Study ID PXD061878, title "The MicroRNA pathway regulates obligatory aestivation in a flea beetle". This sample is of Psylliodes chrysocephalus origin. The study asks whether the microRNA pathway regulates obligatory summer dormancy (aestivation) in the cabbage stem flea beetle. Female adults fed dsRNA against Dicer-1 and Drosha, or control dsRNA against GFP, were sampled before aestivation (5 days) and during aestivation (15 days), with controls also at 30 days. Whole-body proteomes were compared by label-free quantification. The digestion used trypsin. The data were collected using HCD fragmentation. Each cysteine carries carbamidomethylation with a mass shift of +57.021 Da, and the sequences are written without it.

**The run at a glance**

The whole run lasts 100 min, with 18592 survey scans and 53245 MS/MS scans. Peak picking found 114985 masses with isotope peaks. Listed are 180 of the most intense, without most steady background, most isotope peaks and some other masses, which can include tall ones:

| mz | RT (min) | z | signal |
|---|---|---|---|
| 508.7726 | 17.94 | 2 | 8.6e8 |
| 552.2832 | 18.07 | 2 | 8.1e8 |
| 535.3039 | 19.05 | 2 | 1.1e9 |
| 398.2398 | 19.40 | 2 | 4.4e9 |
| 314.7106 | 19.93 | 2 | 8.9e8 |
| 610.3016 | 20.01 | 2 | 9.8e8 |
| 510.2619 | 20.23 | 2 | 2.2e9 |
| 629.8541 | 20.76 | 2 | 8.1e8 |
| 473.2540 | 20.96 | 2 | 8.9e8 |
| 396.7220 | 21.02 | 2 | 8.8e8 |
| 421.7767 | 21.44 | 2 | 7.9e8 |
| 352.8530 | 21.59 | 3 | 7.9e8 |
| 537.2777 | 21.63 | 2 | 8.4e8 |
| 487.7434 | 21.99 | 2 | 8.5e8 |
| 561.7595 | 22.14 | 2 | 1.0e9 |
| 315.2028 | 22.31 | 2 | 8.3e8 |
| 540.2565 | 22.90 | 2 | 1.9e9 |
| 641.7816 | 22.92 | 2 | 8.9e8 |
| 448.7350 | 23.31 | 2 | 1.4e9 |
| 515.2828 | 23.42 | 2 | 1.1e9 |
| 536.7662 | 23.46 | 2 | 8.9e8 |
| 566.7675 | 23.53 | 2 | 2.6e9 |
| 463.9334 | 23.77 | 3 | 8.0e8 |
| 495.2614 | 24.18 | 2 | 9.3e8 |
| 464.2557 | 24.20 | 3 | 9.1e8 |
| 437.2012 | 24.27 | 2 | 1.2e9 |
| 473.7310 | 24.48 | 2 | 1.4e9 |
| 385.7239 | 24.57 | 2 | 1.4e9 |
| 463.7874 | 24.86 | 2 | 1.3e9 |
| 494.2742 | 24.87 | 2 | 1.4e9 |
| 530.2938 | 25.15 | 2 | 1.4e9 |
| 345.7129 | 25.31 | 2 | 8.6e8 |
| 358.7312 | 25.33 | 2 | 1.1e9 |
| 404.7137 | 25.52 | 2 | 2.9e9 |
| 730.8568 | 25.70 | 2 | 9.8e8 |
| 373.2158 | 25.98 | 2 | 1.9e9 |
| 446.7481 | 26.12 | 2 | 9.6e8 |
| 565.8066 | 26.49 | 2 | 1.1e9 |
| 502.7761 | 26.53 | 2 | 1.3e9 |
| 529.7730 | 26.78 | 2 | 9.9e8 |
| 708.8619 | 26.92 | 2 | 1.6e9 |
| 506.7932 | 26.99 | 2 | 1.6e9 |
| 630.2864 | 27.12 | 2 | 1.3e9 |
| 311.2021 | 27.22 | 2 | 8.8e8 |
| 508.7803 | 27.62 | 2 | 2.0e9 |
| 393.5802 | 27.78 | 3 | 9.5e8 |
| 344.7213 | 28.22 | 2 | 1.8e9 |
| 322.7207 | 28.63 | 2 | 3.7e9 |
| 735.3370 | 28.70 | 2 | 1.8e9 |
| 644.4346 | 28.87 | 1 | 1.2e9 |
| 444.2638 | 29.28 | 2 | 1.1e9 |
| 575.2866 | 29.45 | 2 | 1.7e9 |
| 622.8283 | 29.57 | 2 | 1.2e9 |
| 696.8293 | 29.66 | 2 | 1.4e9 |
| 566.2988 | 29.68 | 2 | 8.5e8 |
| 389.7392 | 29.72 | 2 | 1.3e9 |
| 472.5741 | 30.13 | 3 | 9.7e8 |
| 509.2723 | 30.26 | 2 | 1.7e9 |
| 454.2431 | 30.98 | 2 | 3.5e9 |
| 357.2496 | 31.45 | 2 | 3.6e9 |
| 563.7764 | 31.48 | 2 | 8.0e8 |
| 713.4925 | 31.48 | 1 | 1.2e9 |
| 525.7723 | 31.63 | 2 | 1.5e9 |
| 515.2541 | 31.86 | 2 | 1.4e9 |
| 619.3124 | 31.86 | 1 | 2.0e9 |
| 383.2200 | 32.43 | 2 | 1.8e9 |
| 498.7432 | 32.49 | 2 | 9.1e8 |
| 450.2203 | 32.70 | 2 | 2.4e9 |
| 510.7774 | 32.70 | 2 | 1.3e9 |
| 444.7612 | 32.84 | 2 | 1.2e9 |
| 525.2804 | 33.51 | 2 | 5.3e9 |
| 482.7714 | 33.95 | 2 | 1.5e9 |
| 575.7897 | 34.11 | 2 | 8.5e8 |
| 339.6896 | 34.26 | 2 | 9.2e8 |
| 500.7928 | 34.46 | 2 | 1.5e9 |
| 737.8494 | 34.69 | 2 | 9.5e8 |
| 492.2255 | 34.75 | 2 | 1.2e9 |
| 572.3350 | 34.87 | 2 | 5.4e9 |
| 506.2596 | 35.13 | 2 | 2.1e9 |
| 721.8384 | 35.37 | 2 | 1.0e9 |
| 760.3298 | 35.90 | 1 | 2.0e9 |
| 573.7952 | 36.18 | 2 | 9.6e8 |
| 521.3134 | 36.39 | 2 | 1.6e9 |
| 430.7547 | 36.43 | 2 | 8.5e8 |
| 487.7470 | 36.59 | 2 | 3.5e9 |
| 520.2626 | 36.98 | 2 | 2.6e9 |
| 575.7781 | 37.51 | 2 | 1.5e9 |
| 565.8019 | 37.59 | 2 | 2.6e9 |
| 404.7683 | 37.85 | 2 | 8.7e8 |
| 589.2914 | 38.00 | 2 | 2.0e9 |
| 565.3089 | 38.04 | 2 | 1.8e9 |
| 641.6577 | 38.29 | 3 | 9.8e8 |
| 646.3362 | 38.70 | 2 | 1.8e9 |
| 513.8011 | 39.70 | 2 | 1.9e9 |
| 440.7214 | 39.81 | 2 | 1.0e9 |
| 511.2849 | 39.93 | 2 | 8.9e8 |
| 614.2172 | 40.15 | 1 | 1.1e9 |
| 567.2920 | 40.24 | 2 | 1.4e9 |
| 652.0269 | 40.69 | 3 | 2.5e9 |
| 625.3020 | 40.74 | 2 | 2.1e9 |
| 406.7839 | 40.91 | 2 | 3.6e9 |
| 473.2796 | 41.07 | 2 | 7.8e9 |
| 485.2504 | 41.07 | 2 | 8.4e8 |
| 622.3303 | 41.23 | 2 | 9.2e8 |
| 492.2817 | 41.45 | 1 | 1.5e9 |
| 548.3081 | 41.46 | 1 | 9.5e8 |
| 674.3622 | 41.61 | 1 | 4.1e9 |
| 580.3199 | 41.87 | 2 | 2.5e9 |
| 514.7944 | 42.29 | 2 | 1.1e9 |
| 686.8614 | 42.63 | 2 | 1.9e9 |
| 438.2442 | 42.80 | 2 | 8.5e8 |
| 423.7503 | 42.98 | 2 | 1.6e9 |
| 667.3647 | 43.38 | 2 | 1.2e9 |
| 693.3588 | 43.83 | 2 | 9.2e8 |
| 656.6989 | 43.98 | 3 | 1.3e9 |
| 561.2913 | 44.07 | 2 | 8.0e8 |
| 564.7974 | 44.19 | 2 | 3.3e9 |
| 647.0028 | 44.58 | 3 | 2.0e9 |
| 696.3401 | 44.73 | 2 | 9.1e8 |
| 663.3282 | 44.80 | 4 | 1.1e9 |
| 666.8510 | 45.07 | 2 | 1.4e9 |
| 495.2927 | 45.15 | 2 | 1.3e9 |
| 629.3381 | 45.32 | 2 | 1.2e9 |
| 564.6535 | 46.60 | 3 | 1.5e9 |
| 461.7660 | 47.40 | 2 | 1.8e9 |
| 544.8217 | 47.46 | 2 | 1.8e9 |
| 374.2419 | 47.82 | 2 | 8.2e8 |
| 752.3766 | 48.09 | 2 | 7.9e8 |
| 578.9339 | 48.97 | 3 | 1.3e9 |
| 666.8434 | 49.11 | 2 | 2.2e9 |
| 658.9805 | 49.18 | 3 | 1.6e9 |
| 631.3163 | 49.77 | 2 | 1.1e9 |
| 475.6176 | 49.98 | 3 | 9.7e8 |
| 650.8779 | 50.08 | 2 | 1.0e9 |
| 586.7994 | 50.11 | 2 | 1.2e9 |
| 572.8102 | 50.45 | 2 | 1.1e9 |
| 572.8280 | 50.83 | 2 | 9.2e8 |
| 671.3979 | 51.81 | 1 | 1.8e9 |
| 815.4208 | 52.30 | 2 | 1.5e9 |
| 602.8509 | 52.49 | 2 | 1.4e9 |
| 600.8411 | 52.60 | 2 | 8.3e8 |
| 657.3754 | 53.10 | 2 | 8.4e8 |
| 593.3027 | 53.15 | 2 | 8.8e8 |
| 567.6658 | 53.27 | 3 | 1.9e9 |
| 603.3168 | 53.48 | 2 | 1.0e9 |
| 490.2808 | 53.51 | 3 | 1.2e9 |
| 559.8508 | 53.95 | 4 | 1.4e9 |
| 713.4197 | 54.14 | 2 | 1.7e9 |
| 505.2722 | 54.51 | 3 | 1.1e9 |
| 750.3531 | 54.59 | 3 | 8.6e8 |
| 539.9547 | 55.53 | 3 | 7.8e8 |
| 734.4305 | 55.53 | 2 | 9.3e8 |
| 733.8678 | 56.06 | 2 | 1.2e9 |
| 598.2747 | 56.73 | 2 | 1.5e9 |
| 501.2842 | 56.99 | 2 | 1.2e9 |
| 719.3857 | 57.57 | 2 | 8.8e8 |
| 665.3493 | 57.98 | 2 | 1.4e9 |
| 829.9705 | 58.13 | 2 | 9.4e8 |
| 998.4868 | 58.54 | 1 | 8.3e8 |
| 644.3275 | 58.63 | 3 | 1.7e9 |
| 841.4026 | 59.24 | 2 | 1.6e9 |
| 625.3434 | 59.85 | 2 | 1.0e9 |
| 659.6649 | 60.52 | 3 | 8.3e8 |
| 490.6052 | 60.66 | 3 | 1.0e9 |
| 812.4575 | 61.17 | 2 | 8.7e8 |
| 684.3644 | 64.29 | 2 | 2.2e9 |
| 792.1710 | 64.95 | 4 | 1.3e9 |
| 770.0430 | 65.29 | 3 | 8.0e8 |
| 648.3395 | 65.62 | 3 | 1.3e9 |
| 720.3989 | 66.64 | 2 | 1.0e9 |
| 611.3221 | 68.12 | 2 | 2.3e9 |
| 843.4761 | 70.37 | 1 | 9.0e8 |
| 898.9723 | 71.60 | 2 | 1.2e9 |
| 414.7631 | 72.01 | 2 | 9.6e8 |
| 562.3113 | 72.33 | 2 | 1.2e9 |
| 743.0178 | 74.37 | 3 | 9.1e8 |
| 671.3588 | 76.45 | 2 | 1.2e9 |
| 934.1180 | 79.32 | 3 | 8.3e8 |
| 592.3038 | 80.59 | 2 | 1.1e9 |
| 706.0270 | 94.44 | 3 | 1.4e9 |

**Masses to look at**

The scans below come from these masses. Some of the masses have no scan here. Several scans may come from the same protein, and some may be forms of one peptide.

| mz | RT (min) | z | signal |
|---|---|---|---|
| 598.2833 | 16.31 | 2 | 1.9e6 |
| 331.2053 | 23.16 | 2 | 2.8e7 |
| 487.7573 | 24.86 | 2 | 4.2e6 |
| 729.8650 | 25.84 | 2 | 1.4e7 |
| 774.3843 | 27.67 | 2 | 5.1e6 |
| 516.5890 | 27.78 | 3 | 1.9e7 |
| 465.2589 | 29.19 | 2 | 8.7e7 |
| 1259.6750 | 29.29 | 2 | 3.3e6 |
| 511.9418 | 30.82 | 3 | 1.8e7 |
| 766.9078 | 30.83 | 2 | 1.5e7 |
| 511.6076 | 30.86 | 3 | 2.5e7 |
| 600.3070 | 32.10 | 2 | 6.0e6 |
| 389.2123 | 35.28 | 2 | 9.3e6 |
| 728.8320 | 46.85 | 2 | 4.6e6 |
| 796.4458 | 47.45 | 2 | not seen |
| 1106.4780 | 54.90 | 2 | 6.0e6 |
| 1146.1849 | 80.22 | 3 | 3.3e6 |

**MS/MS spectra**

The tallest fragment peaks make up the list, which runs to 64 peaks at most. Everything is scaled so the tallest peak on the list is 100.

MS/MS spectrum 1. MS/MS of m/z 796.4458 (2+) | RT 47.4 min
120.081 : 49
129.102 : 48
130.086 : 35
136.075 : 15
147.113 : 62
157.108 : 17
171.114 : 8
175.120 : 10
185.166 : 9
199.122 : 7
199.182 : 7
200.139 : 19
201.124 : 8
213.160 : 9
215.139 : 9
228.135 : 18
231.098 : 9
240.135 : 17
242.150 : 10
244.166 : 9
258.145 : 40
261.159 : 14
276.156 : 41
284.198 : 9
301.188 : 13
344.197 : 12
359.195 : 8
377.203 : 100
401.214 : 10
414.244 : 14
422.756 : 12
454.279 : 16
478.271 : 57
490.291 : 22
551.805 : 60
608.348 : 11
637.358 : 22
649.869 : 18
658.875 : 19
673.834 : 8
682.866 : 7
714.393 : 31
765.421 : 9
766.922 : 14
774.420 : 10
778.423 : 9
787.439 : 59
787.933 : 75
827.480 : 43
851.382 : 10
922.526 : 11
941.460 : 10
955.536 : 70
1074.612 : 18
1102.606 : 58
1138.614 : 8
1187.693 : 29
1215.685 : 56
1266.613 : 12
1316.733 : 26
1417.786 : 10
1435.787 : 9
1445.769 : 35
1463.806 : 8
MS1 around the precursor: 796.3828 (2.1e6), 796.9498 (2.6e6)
Peptide call: RPLSPYLQFITEK
Match probability: 0.99
Protein: HMG box domain-containing protein (PSYICH_LOCUS6689, A0A9P0GE99)
What each peak is:
imm. F: 120.081
y1-H2O: 129.102
y1-NH3: 130.086
imm. Y: 136.075
y1: 147.113
internal LS: 201.124
internal IT: 215.139
internal TE: 231.098
internal LQ: 242.150
y2-H2O: 258.145
internal FI: 261.159
y2: 276.156
y3-H2O: 359.195
y3: 377.203
b7++: 414.244
b4: 454.279
b8++: 478.271
y4: 490.291
b9++: 551.805
b10++: 608.348
y5: 637.358
b11-H2O++: 649.869
b11++: 658.875
b6: 714.393
y6: 765.421
precursor-H2O++: 787.439
precursor-NH3++: 787.933
b7: 827.480
b8: 955.536
a9: 1074.612
b9: 1102.606
y9: 1138.614
a10: 1187.693
b10: 1215.685
b11: 1316.733
y12-H2O: 1417.786
y12: 1435.787
b12: 1445.769

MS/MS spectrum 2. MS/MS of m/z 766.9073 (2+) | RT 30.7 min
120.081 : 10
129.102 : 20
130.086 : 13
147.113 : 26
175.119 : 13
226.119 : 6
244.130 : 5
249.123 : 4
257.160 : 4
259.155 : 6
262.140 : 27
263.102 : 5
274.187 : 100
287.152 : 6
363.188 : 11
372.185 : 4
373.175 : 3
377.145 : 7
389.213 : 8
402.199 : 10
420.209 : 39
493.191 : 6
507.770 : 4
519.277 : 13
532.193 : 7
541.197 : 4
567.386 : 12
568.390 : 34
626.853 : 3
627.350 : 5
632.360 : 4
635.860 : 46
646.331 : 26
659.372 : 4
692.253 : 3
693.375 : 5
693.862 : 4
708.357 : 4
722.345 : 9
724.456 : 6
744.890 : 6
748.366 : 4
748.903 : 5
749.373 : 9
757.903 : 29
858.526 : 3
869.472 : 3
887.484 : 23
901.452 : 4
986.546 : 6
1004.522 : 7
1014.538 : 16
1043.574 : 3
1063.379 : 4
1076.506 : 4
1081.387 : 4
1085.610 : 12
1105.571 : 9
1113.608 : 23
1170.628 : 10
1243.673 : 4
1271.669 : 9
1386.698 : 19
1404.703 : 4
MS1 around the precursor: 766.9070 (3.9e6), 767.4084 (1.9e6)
Peptide call: FDNLRPGTLVGTDK
Match probability: 0.99
Protein: NADH dehydrogenase [ubiquinone] 1 alpha subcomplex subunit 12 (PSYICH_LOCUS12754, A0A9P0D4X7)
What each peak is:
imm. F: 120.081
y1-H2O: 129.102
y1-NH3: 130.086
y1: 147.113
y2-H2O: 244.130
y2: 262.140
b2: 263.102
y3: 363.188
internal VGTD: 373.175
b3: 377.145
y4-H2O: 402.199
y4: 420.209
b9++: 507.770
y5: 519.277
y12-H2O++: 626.853
y12-NH3++: 627.350
y6: 632.360
y12++: 635.860
b5: 646.331
y13++: 693.375
precursor-H2O++: 757.903
y9-H2O: 869.472
y9: 887.484
b8: 901.452
a9: 986.546
b9: 1014.538
a10: 1085.610
b10: 1113.608
b11: 1170.628
a12: 1243.673
b12: 1271.669
b13: 1386.698

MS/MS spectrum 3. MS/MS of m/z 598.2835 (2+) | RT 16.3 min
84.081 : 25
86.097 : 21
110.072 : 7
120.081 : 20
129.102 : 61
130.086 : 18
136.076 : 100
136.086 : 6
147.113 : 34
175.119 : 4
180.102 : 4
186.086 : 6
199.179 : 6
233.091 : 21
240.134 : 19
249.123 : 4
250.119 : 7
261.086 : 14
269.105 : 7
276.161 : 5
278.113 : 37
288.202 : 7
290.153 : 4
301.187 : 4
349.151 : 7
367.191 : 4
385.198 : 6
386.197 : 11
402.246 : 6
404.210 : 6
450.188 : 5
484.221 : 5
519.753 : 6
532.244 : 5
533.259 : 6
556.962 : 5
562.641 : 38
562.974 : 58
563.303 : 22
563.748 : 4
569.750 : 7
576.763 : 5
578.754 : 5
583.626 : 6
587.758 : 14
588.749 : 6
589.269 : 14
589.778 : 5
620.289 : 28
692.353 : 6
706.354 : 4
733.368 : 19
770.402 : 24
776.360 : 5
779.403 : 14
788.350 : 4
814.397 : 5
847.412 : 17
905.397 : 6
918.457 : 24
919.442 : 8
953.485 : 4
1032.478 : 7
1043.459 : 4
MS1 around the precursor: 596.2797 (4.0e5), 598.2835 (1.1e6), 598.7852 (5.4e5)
Peptide call: YNANLSEEQK
Match probability: 0.99
Protein: HMG box domain-containing protein (PSYICH_LOCUS6689, A0A9P0GE99)
What each peak is:
imm. K-NH3: 84.081
imm. L/I: 86.097
y1-H2O: 129.102
y1-NH3: 130.086
imm. Y: 136.076
y1: 147.113
internal NA: 186.086
a2: 250.119
b2-NH3: 261.086
b2: 278.113
b3: 349.151
y6++: 367.191
y3-H2O: 386.197
y3: 404.210
y4: 533.259
precursor-H2O++: 589.269
precursor-NH3++: 589.778
y5: 620.289
y6: 733.368
y7: 847.412
y8: 918.457
y9: 1032.478

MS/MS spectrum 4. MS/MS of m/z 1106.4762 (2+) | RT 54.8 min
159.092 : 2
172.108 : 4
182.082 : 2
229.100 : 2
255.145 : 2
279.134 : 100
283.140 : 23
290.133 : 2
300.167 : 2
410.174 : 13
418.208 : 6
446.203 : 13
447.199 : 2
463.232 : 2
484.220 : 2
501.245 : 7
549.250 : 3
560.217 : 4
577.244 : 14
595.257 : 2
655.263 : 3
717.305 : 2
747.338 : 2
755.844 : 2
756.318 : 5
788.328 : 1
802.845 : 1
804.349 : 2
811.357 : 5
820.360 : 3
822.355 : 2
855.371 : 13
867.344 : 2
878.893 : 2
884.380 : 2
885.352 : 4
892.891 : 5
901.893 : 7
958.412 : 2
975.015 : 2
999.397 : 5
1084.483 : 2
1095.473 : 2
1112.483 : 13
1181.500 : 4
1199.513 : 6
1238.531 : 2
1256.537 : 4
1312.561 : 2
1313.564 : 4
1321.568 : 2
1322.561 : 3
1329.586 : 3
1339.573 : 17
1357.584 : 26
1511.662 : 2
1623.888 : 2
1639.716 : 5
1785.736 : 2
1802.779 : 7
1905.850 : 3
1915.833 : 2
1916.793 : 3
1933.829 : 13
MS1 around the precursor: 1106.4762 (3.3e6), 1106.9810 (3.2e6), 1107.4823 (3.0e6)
Peptide call: WMAEHTENLSGTPGQYMPY
Match probability: 0.99
Protein: NADH dehydrogenase [ubiquinone] 1 alpha subcomplex subunit 12 (PSYICH_LOCUS12754, A0A9P0D4X7)
What each peak is:
imm. W: 159.092
y1: 182.082
internal MP: 229.100
y2: 279.134
internal PGQ: 283.140
a2: 290.133
y3: 410.174
internal PGQY: 446.203
internal PGQYM: 577.244
b5: 655.263
b6: 756.318
b15-H2O++: 811.357
b15++: 820.360
y7: 855.371
b7-H2O: 867.344
b7: 885.352
b16-H2O++: 892.891
b16++: 901.893
b17-H2O++: 958.412
b8: 999.397
a9: 1084.483
b9: 1112.483
b10-H2O: 1181.500
b10: 1199.513
b11-H2O: 1238.531
b11: 1256.537
a12: 1329.586
b12-H2O: 1339.573
b12: 1357.584
b14: 1511.662
b15: 1639.716
b16: 1802.779
b17-NH3: 1916.793
b17: 1933.829

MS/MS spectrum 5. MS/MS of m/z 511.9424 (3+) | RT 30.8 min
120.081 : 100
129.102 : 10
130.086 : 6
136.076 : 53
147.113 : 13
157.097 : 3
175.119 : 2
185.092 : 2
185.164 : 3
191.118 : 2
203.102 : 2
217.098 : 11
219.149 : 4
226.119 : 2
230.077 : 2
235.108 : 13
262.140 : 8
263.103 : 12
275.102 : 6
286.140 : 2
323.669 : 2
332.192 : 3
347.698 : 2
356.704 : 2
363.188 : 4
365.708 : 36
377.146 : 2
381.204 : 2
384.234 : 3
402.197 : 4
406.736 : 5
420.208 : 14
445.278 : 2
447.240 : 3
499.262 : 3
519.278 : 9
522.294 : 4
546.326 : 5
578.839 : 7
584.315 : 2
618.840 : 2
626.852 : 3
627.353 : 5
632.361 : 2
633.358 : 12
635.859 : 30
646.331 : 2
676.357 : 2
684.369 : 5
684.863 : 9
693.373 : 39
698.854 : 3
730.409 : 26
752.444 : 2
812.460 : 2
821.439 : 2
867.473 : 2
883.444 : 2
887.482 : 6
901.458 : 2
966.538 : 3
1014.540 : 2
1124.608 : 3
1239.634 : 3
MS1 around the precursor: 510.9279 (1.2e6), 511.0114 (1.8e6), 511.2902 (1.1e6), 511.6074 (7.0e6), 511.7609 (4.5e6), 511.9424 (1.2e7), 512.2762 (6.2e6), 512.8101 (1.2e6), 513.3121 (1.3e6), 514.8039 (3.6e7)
Peptide call: FDNLRPGTLVGTDK with an M+1 precursor
Match probability: 0.99
Protein: NADH dehydrogenase [ubiquinone] 1 alpha subcomplex subunit 12 (PSYICH_LOCUS12754, A0A9P0D4X7)
What each peak is:
imm. F: 120.081
y1-H2O: 129.102
y1-NH3: 130.086
y1: 147.113
internal VG: 157.097
internal DN: 230.077
a2: 235.108
y2: 262.140
b2: 263.103
b5++: 323.669
y3: 363.188
b3: 377.146
internal NLR: 384.234
y4-H2O: 402.197
y4: 420.208
b9-NH3++: 499.262
y5: 519.278
y10++: 522.294
y11++: 578.839
y12-H2O++: 626.852
y12-H2O++ M+1: 627.353
y6: 632.361
y12++: 635.859
b5: 646.331
y13-H2O++: 684.369
y13-NH3++: 684.863
y13++: 693.373
b8-H2O: 883.444
y9: 887.482
b8: 901.458
b9: 1014.540

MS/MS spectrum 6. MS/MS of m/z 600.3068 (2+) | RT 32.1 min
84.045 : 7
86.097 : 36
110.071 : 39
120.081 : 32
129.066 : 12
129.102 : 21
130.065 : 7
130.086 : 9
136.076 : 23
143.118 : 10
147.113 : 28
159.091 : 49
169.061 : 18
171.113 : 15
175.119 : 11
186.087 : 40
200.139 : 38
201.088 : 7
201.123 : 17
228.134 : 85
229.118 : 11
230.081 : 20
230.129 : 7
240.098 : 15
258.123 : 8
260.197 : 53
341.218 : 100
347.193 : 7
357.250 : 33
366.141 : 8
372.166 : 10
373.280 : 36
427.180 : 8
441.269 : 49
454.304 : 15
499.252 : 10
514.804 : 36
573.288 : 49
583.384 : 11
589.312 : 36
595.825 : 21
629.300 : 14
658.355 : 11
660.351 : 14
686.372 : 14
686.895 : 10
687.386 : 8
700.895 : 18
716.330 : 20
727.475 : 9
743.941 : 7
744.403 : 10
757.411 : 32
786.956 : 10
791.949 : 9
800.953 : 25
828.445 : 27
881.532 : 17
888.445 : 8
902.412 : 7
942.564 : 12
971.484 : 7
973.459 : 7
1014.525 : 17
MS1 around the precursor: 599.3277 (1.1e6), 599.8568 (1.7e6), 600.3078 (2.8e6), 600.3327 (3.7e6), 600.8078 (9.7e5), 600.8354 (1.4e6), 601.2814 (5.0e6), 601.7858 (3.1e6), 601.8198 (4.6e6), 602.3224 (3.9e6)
Peptide call: GQWAALPEAEK
Match probability: 0.99
Protein: HMG box domain-containing protein (PSYICH_LOCUS6689, A0A9P0GE99)
What each peak is:
imm. E-H2O: 84.045
imm. L/I: 86.097
y1-H2O: 129.102
y1-NH3: 130.086
y1: 147.113
imm. W: 159.091
b2-NH3: 169.061
b2: 186.087
y3: 347.193
b3: 372.166
internal PEAE: 427.180
y9-NH3++: 499.252
y5: 573.288
y6: 686.372
y7: 757.411
y8: 828.445
y9: 1014.525

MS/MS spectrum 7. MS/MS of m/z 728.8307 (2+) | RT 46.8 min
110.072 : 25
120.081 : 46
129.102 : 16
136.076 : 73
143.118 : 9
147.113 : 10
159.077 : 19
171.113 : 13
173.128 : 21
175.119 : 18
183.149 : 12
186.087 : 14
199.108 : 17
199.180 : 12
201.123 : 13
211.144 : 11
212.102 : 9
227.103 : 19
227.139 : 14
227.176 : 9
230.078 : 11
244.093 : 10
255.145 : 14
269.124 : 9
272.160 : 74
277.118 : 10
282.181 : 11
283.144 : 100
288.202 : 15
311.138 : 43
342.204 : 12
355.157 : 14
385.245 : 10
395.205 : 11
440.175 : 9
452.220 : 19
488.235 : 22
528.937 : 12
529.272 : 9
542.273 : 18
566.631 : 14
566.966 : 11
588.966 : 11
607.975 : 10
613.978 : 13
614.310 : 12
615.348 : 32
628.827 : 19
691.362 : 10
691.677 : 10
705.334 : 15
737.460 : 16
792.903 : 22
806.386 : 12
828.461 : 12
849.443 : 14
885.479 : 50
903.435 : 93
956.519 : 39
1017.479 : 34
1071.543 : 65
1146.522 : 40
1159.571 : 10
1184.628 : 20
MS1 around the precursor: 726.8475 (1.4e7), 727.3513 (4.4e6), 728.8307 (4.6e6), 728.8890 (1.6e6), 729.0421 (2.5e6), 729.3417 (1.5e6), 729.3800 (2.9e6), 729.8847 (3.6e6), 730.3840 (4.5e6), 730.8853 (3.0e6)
Peptide call: YFENPTYFYGR
Match probability: 0.99
Protein: NADH dehydrogenase [ubiquinone] 1 alpha subcomplex subunit 12 (PSYICH_LOCUS12754, A0A9P0D4X7)
What each peak is:
imm. F: 120.081
imm. Y: 136.076
y1: 175.119
a2: 283.144
b2: 311.138
y3: 395.205
y7++: 452.220
y4: 542.273
y5: 705.334
y6: 806.386
y7: 903.435
y8: 1017.479
y9: 1146.522

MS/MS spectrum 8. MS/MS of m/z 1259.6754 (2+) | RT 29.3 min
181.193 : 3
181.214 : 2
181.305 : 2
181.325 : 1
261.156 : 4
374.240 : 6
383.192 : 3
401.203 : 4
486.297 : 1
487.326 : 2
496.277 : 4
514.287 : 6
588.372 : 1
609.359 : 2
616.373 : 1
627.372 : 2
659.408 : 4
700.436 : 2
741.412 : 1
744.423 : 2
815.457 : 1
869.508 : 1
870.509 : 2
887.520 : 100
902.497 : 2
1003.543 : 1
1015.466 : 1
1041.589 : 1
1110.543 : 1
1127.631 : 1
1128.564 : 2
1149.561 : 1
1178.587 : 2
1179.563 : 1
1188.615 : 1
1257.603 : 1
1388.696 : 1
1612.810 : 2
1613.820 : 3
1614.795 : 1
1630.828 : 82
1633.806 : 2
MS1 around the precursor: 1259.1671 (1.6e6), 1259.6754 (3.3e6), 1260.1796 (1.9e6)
Peptide call: unassigned

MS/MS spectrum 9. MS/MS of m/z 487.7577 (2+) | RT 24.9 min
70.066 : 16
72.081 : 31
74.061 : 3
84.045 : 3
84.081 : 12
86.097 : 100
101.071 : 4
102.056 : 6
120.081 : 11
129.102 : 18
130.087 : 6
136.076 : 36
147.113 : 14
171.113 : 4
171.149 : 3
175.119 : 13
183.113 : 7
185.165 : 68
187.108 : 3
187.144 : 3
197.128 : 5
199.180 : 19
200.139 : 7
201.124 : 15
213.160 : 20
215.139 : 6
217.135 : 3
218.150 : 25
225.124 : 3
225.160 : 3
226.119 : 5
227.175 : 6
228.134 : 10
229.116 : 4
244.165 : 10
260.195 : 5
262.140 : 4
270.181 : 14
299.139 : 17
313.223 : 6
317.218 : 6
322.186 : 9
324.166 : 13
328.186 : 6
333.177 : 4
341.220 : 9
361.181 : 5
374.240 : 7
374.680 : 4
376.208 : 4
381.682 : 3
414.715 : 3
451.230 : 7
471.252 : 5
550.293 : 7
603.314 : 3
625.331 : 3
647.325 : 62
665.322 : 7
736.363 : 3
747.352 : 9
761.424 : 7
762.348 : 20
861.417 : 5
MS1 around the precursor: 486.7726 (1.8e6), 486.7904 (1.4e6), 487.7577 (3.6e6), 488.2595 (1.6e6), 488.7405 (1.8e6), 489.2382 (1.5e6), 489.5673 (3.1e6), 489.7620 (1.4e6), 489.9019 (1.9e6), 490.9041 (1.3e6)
Peptide call: IVDPNNFR
Match probability: 0.95
Protein: P-type domain-containing protein (PSYICH_LOCUS518, A0A9P0G2X7)
What each peak is:
imm. P: 70.066
imm. V: 72.081
imm. L/I: 86.097
imm. F: 120.081
y1: 175.119
a2: 185.165
b2: 213.160
y2: 322.186
y5++: 324.166
b3: 328.186
y6++: 381.682
y5: 647.325
y6: 762.348
y7: 861.417

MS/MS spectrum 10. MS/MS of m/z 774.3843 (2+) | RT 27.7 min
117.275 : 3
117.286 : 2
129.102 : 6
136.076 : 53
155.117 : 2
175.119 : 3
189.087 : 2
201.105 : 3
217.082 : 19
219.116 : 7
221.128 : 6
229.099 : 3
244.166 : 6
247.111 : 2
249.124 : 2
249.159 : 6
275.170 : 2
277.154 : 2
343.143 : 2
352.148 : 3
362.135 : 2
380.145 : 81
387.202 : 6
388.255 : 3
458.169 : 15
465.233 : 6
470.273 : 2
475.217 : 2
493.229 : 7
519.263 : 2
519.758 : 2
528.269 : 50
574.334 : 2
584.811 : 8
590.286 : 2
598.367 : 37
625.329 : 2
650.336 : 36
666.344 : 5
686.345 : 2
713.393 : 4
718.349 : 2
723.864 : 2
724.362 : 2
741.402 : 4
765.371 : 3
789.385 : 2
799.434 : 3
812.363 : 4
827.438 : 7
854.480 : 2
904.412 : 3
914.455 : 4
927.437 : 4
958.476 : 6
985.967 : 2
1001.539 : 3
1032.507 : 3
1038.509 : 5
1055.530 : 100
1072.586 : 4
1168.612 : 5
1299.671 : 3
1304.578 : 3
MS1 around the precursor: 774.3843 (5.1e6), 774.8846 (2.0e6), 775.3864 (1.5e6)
Peptide call: TDYLPMNDPTRPK
Match probability: 0.90
Protein: NADH dehydrogenase [ubiquinone] 1 alpha subcomplex subunit 12 (PSYICH_LOCUS12754, A0A9P0D4X7)
What each peak is:
y1-H2O: 129.102
imm. Y: 136.076
a2: 189.087
internal PM-CO: 201.105
b2: 217.082
internal PM: 229.099
y2: 244.166
internal YL-CO: 249.159
internal YL: 277.154
internal PMN: 343.143
a3: 352.148
b3-H2O: 362.135
b3: 380.145
internal PMND: 458.169
a4: 465.233
b4-H2O: 475.217
b4: 493.229
y9-H2O++: 519.263
y9-NH3++: 519.758
y9++: 528.269
y10++: 584.811
b5: 590.286
y5: 598.367
y11++: 666.344
y6: 713.393
precursor-H2O++: 765.371
y7: 827.438
y8: 958.476
y9-NH3: 1038.509
y9: 1055.530
y10: 1168.612
Probably mixed in: TFPGLKDENIGNSR/2 at m/z 774.40, with y1 175.119, b2 249.124, y7 789.385, y8 904.412, y9 1032.507, y12 1299.671

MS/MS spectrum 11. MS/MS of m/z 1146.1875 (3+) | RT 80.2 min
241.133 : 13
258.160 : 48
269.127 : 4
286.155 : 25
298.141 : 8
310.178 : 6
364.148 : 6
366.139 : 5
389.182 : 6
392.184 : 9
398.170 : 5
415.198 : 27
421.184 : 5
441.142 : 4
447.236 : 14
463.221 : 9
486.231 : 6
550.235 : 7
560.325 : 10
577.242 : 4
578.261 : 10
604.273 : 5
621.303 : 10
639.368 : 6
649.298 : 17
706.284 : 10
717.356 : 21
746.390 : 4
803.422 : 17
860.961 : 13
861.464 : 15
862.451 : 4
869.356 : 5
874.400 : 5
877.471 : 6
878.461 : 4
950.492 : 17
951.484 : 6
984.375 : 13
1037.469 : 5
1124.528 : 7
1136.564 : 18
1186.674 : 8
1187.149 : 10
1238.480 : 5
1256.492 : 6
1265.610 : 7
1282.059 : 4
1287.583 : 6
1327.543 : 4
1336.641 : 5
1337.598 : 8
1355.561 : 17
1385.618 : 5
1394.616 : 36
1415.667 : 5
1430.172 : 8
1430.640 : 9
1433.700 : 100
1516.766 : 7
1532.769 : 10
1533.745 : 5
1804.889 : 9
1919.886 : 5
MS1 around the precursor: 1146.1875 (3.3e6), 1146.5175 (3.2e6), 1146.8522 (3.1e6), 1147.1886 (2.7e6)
Peptide call: WVEYAPQYGMEYDGSQVPAEWFGWLHYK
Match probability: 0.99
Protein: NADH dehydrogenase [ubiquinone] 1 alpha subcomplex subunit 12 (PSYICH_LOCUS12754, A0A9P0D4X7)
What each peak is:
a2: 258.160
b2: 286.155
internal PAE: 298.141
y2: 310.178
internal EYA: 364.148
internal PQY: 389.182
internal VEY: 392.184
b3: 415.198
y3: 447.236
internal VEYA: 463.221
y4: 560.325
internal PQYGM: 577.242
b4: 578.261
a5: 621.303
b5: 649.298
internal PQYGME: 706.284
y11++: 717.356
y5: 746.390
y6: 803.422
b7: 874.400
y7: 950.492
b8: 1037.469
y8: 1136.564
y9: 1265.610
y21++: 1282.059
y10: 1336.641
y22-NH3++: 1337.598
y23-H2O++: 1385.618
y23++: 1394.616
y11-H2O: 1415.667
y24++: 1430.172
y11: 1433.700
y12: 1532.769
y15: 1804.889
y16: 1919.886

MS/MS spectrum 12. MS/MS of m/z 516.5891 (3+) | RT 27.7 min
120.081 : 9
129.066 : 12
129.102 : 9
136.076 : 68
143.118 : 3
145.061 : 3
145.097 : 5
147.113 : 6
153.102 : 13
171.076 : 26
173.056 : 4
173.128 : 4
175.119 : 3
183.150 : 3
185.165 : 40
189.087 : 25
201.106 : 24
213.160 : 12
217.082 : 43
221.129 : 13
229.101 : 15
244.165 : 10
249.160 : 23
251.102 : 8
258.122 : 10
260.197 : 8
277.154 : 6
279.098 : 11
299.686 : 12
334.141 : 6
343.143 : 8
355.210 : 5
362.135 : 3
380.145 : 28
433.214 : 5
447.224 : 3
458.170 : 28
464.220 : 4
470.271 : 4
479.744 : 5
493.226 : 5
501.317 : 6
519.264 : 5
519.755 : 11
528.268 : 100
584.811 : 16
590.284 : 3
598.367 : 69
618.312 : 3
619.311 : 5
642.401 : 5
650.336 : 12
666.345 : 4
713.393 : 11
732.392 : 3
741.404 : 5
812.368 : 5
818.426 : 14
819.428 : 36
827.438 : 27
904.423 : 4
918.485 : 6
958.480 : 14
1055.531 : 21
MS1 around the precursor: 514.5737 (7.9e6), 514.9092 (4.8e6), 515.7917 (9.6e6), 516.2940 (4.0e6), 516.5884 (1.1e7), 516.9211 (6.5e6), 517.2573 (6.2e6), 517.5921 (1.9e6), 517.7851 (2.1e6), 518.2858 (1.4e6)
The same neutral mass as scan 10, at another charge and at about the same time. The peaks in common include scan 10's y5, y6, y7, y8, y9, y9++, y10++ and y11++.
Peptide call: TDYLPMNDPTRPK
Match probability: 0.99
Protein: NADH dehydrogenase [ubiquinone] 1 alpha subcomplex subunit 12 (PSYICH_LOCUS12754, A0A9P0D4X7)
What each peak is:
y1-H2O: 129.102
imm. Y: 136.076
y1: 147.113
a2: 189.087
internal PM-CO: 201.106
b2: 217.082
internal PM: 229.101
y2: 244.165
internal YL-CO: 249.160
internal DY-CO: 251.102
internal YL: 277.154
internal DY: 279.098
y5++: 299.686
internal PMN: 343.143
internal PTR: 355.210
b3-H2O: 362.135
b3: 380.145
internal PMND: 458.170
y8++: 479.744
b4: 493.226
y4: 501.317
y9-H2O++: 519.264
y9-NH3++: 519.755
y9++: 528.268
y10++: 584.811
b5: 590.284
y5: 598.367
y11++: 666.345
y6: 713.393
y7: 827.438
y8: 958.480
y9: 1055.531

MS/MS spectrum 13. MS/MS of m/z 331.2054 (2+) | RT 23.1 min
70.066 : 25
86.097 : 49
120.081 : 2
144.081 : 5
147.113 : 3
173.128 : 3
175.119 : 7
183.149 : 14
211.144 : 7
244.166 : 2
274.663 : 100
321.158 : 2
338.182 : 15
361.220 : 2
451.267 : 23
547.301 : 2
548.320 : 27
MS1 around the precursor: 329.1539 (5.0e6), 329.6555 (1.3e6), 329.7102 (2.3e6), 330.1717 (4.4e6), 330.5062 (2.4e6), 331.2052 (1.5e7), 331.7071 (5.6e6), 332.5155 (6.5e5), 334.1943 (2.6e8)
Peptide call: unknown

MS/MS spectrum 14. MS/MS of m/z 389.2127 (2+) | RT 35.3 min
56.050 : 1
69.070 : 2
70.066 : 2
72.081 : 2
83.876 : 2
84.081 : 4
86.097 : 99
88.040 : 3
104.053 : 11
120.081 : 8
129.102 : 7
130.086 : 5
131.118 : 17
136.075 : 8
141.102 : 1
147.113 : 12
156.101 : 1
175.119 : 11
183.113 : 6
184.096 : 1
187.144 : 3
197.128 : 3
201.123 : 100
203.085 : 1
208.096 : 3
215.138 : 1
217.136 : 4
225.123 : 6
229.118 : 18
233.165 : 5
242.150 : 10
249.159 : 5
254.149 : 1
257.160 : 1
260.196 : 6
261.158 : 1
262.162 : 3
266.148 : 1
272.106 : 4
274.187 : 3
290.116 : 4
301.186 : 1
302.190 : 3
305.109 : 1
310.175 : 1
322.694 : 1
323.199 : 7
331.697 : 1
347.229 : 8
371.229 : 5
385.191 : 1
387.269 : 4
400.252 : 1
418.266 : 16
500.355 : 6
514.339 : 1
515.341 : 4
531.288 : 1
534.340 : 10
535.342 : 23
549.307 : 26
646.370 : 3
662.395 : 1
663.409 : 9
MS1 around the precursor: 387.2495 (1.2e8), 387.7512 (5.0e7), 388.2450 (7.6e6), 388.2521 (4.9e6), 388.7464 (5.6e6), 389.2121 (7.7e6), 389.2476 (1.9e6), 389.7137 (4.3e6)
Peptide call: DLMASLK
Match probability: 0.99
Protein: HMG box domain-containing protein (PSYICH_LOCUS6689, A0A9P0GE99)
What each peak is:
imm. K-NH3: 84.081
imm. L/I: 86.097
a1: 88.040
imm. M: 104.053
y1-H2O: 129.102
y1-NH3: 130.086
y1: 147.113
a2: 201.123
internal MA: 203.085
b2: 229.118
y2: 260.196
y5-H2O++: 266.148
internal MAS-H2O: 272.106
internal MAS: 290.116
y6-H2O++: 322.694
y6++: 331.697
y3: 347.229
y4-H2O: 400.252
y4: 418.266
y5: 549.307
y6: 662.395

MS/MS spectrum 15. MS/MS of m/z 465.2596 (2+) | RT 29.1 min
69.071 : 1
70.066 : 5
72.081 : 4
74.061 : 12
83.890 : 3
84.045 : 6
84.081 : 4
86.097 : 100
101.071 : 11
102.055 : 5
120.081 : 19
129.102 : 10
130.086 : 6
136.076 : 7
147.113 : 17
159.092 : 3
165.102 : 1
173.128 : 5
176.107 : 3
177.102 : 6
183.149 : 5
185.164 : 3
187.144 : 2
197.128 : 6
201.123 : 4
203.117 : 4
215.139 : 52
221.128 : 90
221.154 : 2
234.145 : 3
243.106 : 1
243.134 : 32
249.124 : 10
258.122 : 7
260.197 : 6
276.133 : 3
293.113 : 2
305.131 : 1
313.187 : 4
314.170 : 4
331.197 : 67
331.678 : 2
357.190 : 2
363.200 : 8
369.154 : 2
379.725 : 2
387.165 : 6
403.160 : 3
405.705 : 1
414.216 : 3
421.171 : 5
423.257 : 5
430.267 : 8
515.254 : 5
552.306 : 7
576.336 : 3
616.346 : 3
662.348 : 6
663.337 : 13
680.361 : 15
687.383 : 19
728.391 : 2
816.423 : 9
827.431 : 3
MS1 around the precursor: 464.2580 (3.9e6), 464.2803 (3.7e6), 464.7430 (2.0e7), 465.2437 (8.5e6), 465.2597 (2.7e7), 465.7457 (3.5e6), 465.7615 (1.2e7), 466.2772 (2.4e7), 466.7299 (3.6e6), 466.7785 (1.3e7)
Peptide call: IEAWVPSK
Match probability: 0.99
Protein: NADH dehydrogenase [ubiquinone] 1 alpha subcomplex subunit 12 (PSYICH_LOCUS12754, A0A9P0D4X7)
What each peak is:
imm. P: 70.066
imm. V: 72.081
imm. E-H2O: 84.045
imm. K-NH3: 84.081
imm. L/I: 86.097
imm. E: 102.055
y1-H2O: 129.102
y1-NH3: 130.086
y1: 147.113
imm. W: 159.092
internal VP: 197.128
a2: 215.139
y2: 234.145
b2: 243.134
internal AW: 258.122
y3-H2O: 313.187
b3: 314.170
y3: 331.197
internal AWV: 357.190
internal EAW-H2O: 369.154
internal EAW: 387.165
y4: 430.267
y5: 616.346
y6: 687.383
y7: 816.423

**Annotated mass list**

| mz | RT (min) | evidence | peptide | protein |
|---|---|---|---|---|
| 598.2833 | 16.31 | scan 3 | YNANLSEEQK | HMG box domain-containing protein (A0A9P0GE99) |
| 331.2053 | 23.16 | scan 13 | unassigned | - |
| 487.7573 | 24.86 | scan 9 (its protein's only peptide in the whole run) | IVDPNNFR | P-type domain-containing protein (A0A9P0G2X7) (rests on one peptide) |
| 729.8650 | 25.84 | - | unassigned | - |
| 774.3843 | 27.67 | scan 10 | TDYLPMNDPTRPK | NADH dehydrogenase [ubiquinone] 1 alpha subcomplex subunit 12 (A0A9P0D4X7) |
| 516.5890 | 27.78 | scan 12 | TDYLPMNDPTRPK | NADH dehydrogenase [ubiquinone] 1 alpha subcomplex subunit 12 (A0A9P0D4X7) |
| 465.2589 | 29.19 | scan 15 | IEAWVPSK | NADH dehydrogenase [ubiquinone] 1 alpha subcomplex subunit 12 (A0A9P0D4X7) |
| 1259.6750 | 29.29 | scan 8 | unassigned | - |
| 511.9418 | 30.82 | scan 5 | FDNLRPGTLVGTDK with an M+1 precursor | NADH dehydrogenase [ubiquinone] 1 alpha subcomplex subunit 12 (A0A9P0D4X7) |
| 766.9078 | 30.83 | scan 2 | FDNLRPGTLVGTDK | NADH dehydrogenase [ubiquinone] 1 alpha subcomplex subunit 12 (A0A9P0D4X7) |
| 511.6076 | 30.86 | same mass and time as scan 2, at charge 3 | FDNLRPGTLVGTDK | NADH dehydrogenase [ubiquinone] 1 alpha subcomplex subunit 12 (A0A9P0D4X7) |
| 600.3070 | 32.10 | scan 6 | GQWAALPEAEK | HMG box domain-containing protein (A0A9P0GE99) |
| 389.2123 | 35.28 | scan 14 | DLMASLK | HMG box domain-containing protein (A0A9P0GE99) |
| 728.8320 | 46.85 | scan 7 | YFENPTYFYGR | NADH dehydrogenase [ubiquinone] 1 alpha subcomplex subunit 12 (A0A9P0D4X7) |
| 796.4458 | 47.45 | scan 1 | RPLSPYLQFITEK | HMG box domain-containing protein (A0A9P0GE99) |
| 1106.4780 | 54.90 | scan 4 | WMAEHTENLSGTPGQYMPY | NADH dehydrogenase [ubiquinone] 1 alpha subcomplex subunit 12 (A0A9P0D4X7) |
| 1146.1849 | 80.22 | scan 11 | WVEYAPQYGMEYDGSQVPAEWFGWLHYK | NADH dehydrogenase [ubiquinone] 1 alpha subcomplex subunit 12 (A0A9P0D4X7) |

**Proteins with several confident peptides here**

- Scans 1, 3, 6 and 14: 4 peptides of HMG box domain-containing protein (PSYICH_LOCUS6689, A0A9P0GE99). These scans cover residues 57-69, 122-131 and 184-201 of its 261 residues.
- Scans 2, 4, 5, 7, 10, 11, 12 and 15: 6 peptides of NADH dehydrogenase [ubiquinone] 1 alpha subcomplex subunit 12 (PSYICH_LOCUS12754, A0A9P0D4X7). These scans cover residues 34-47, 52-62, 65-105, 108-126 and 133-140 of its 142 residues.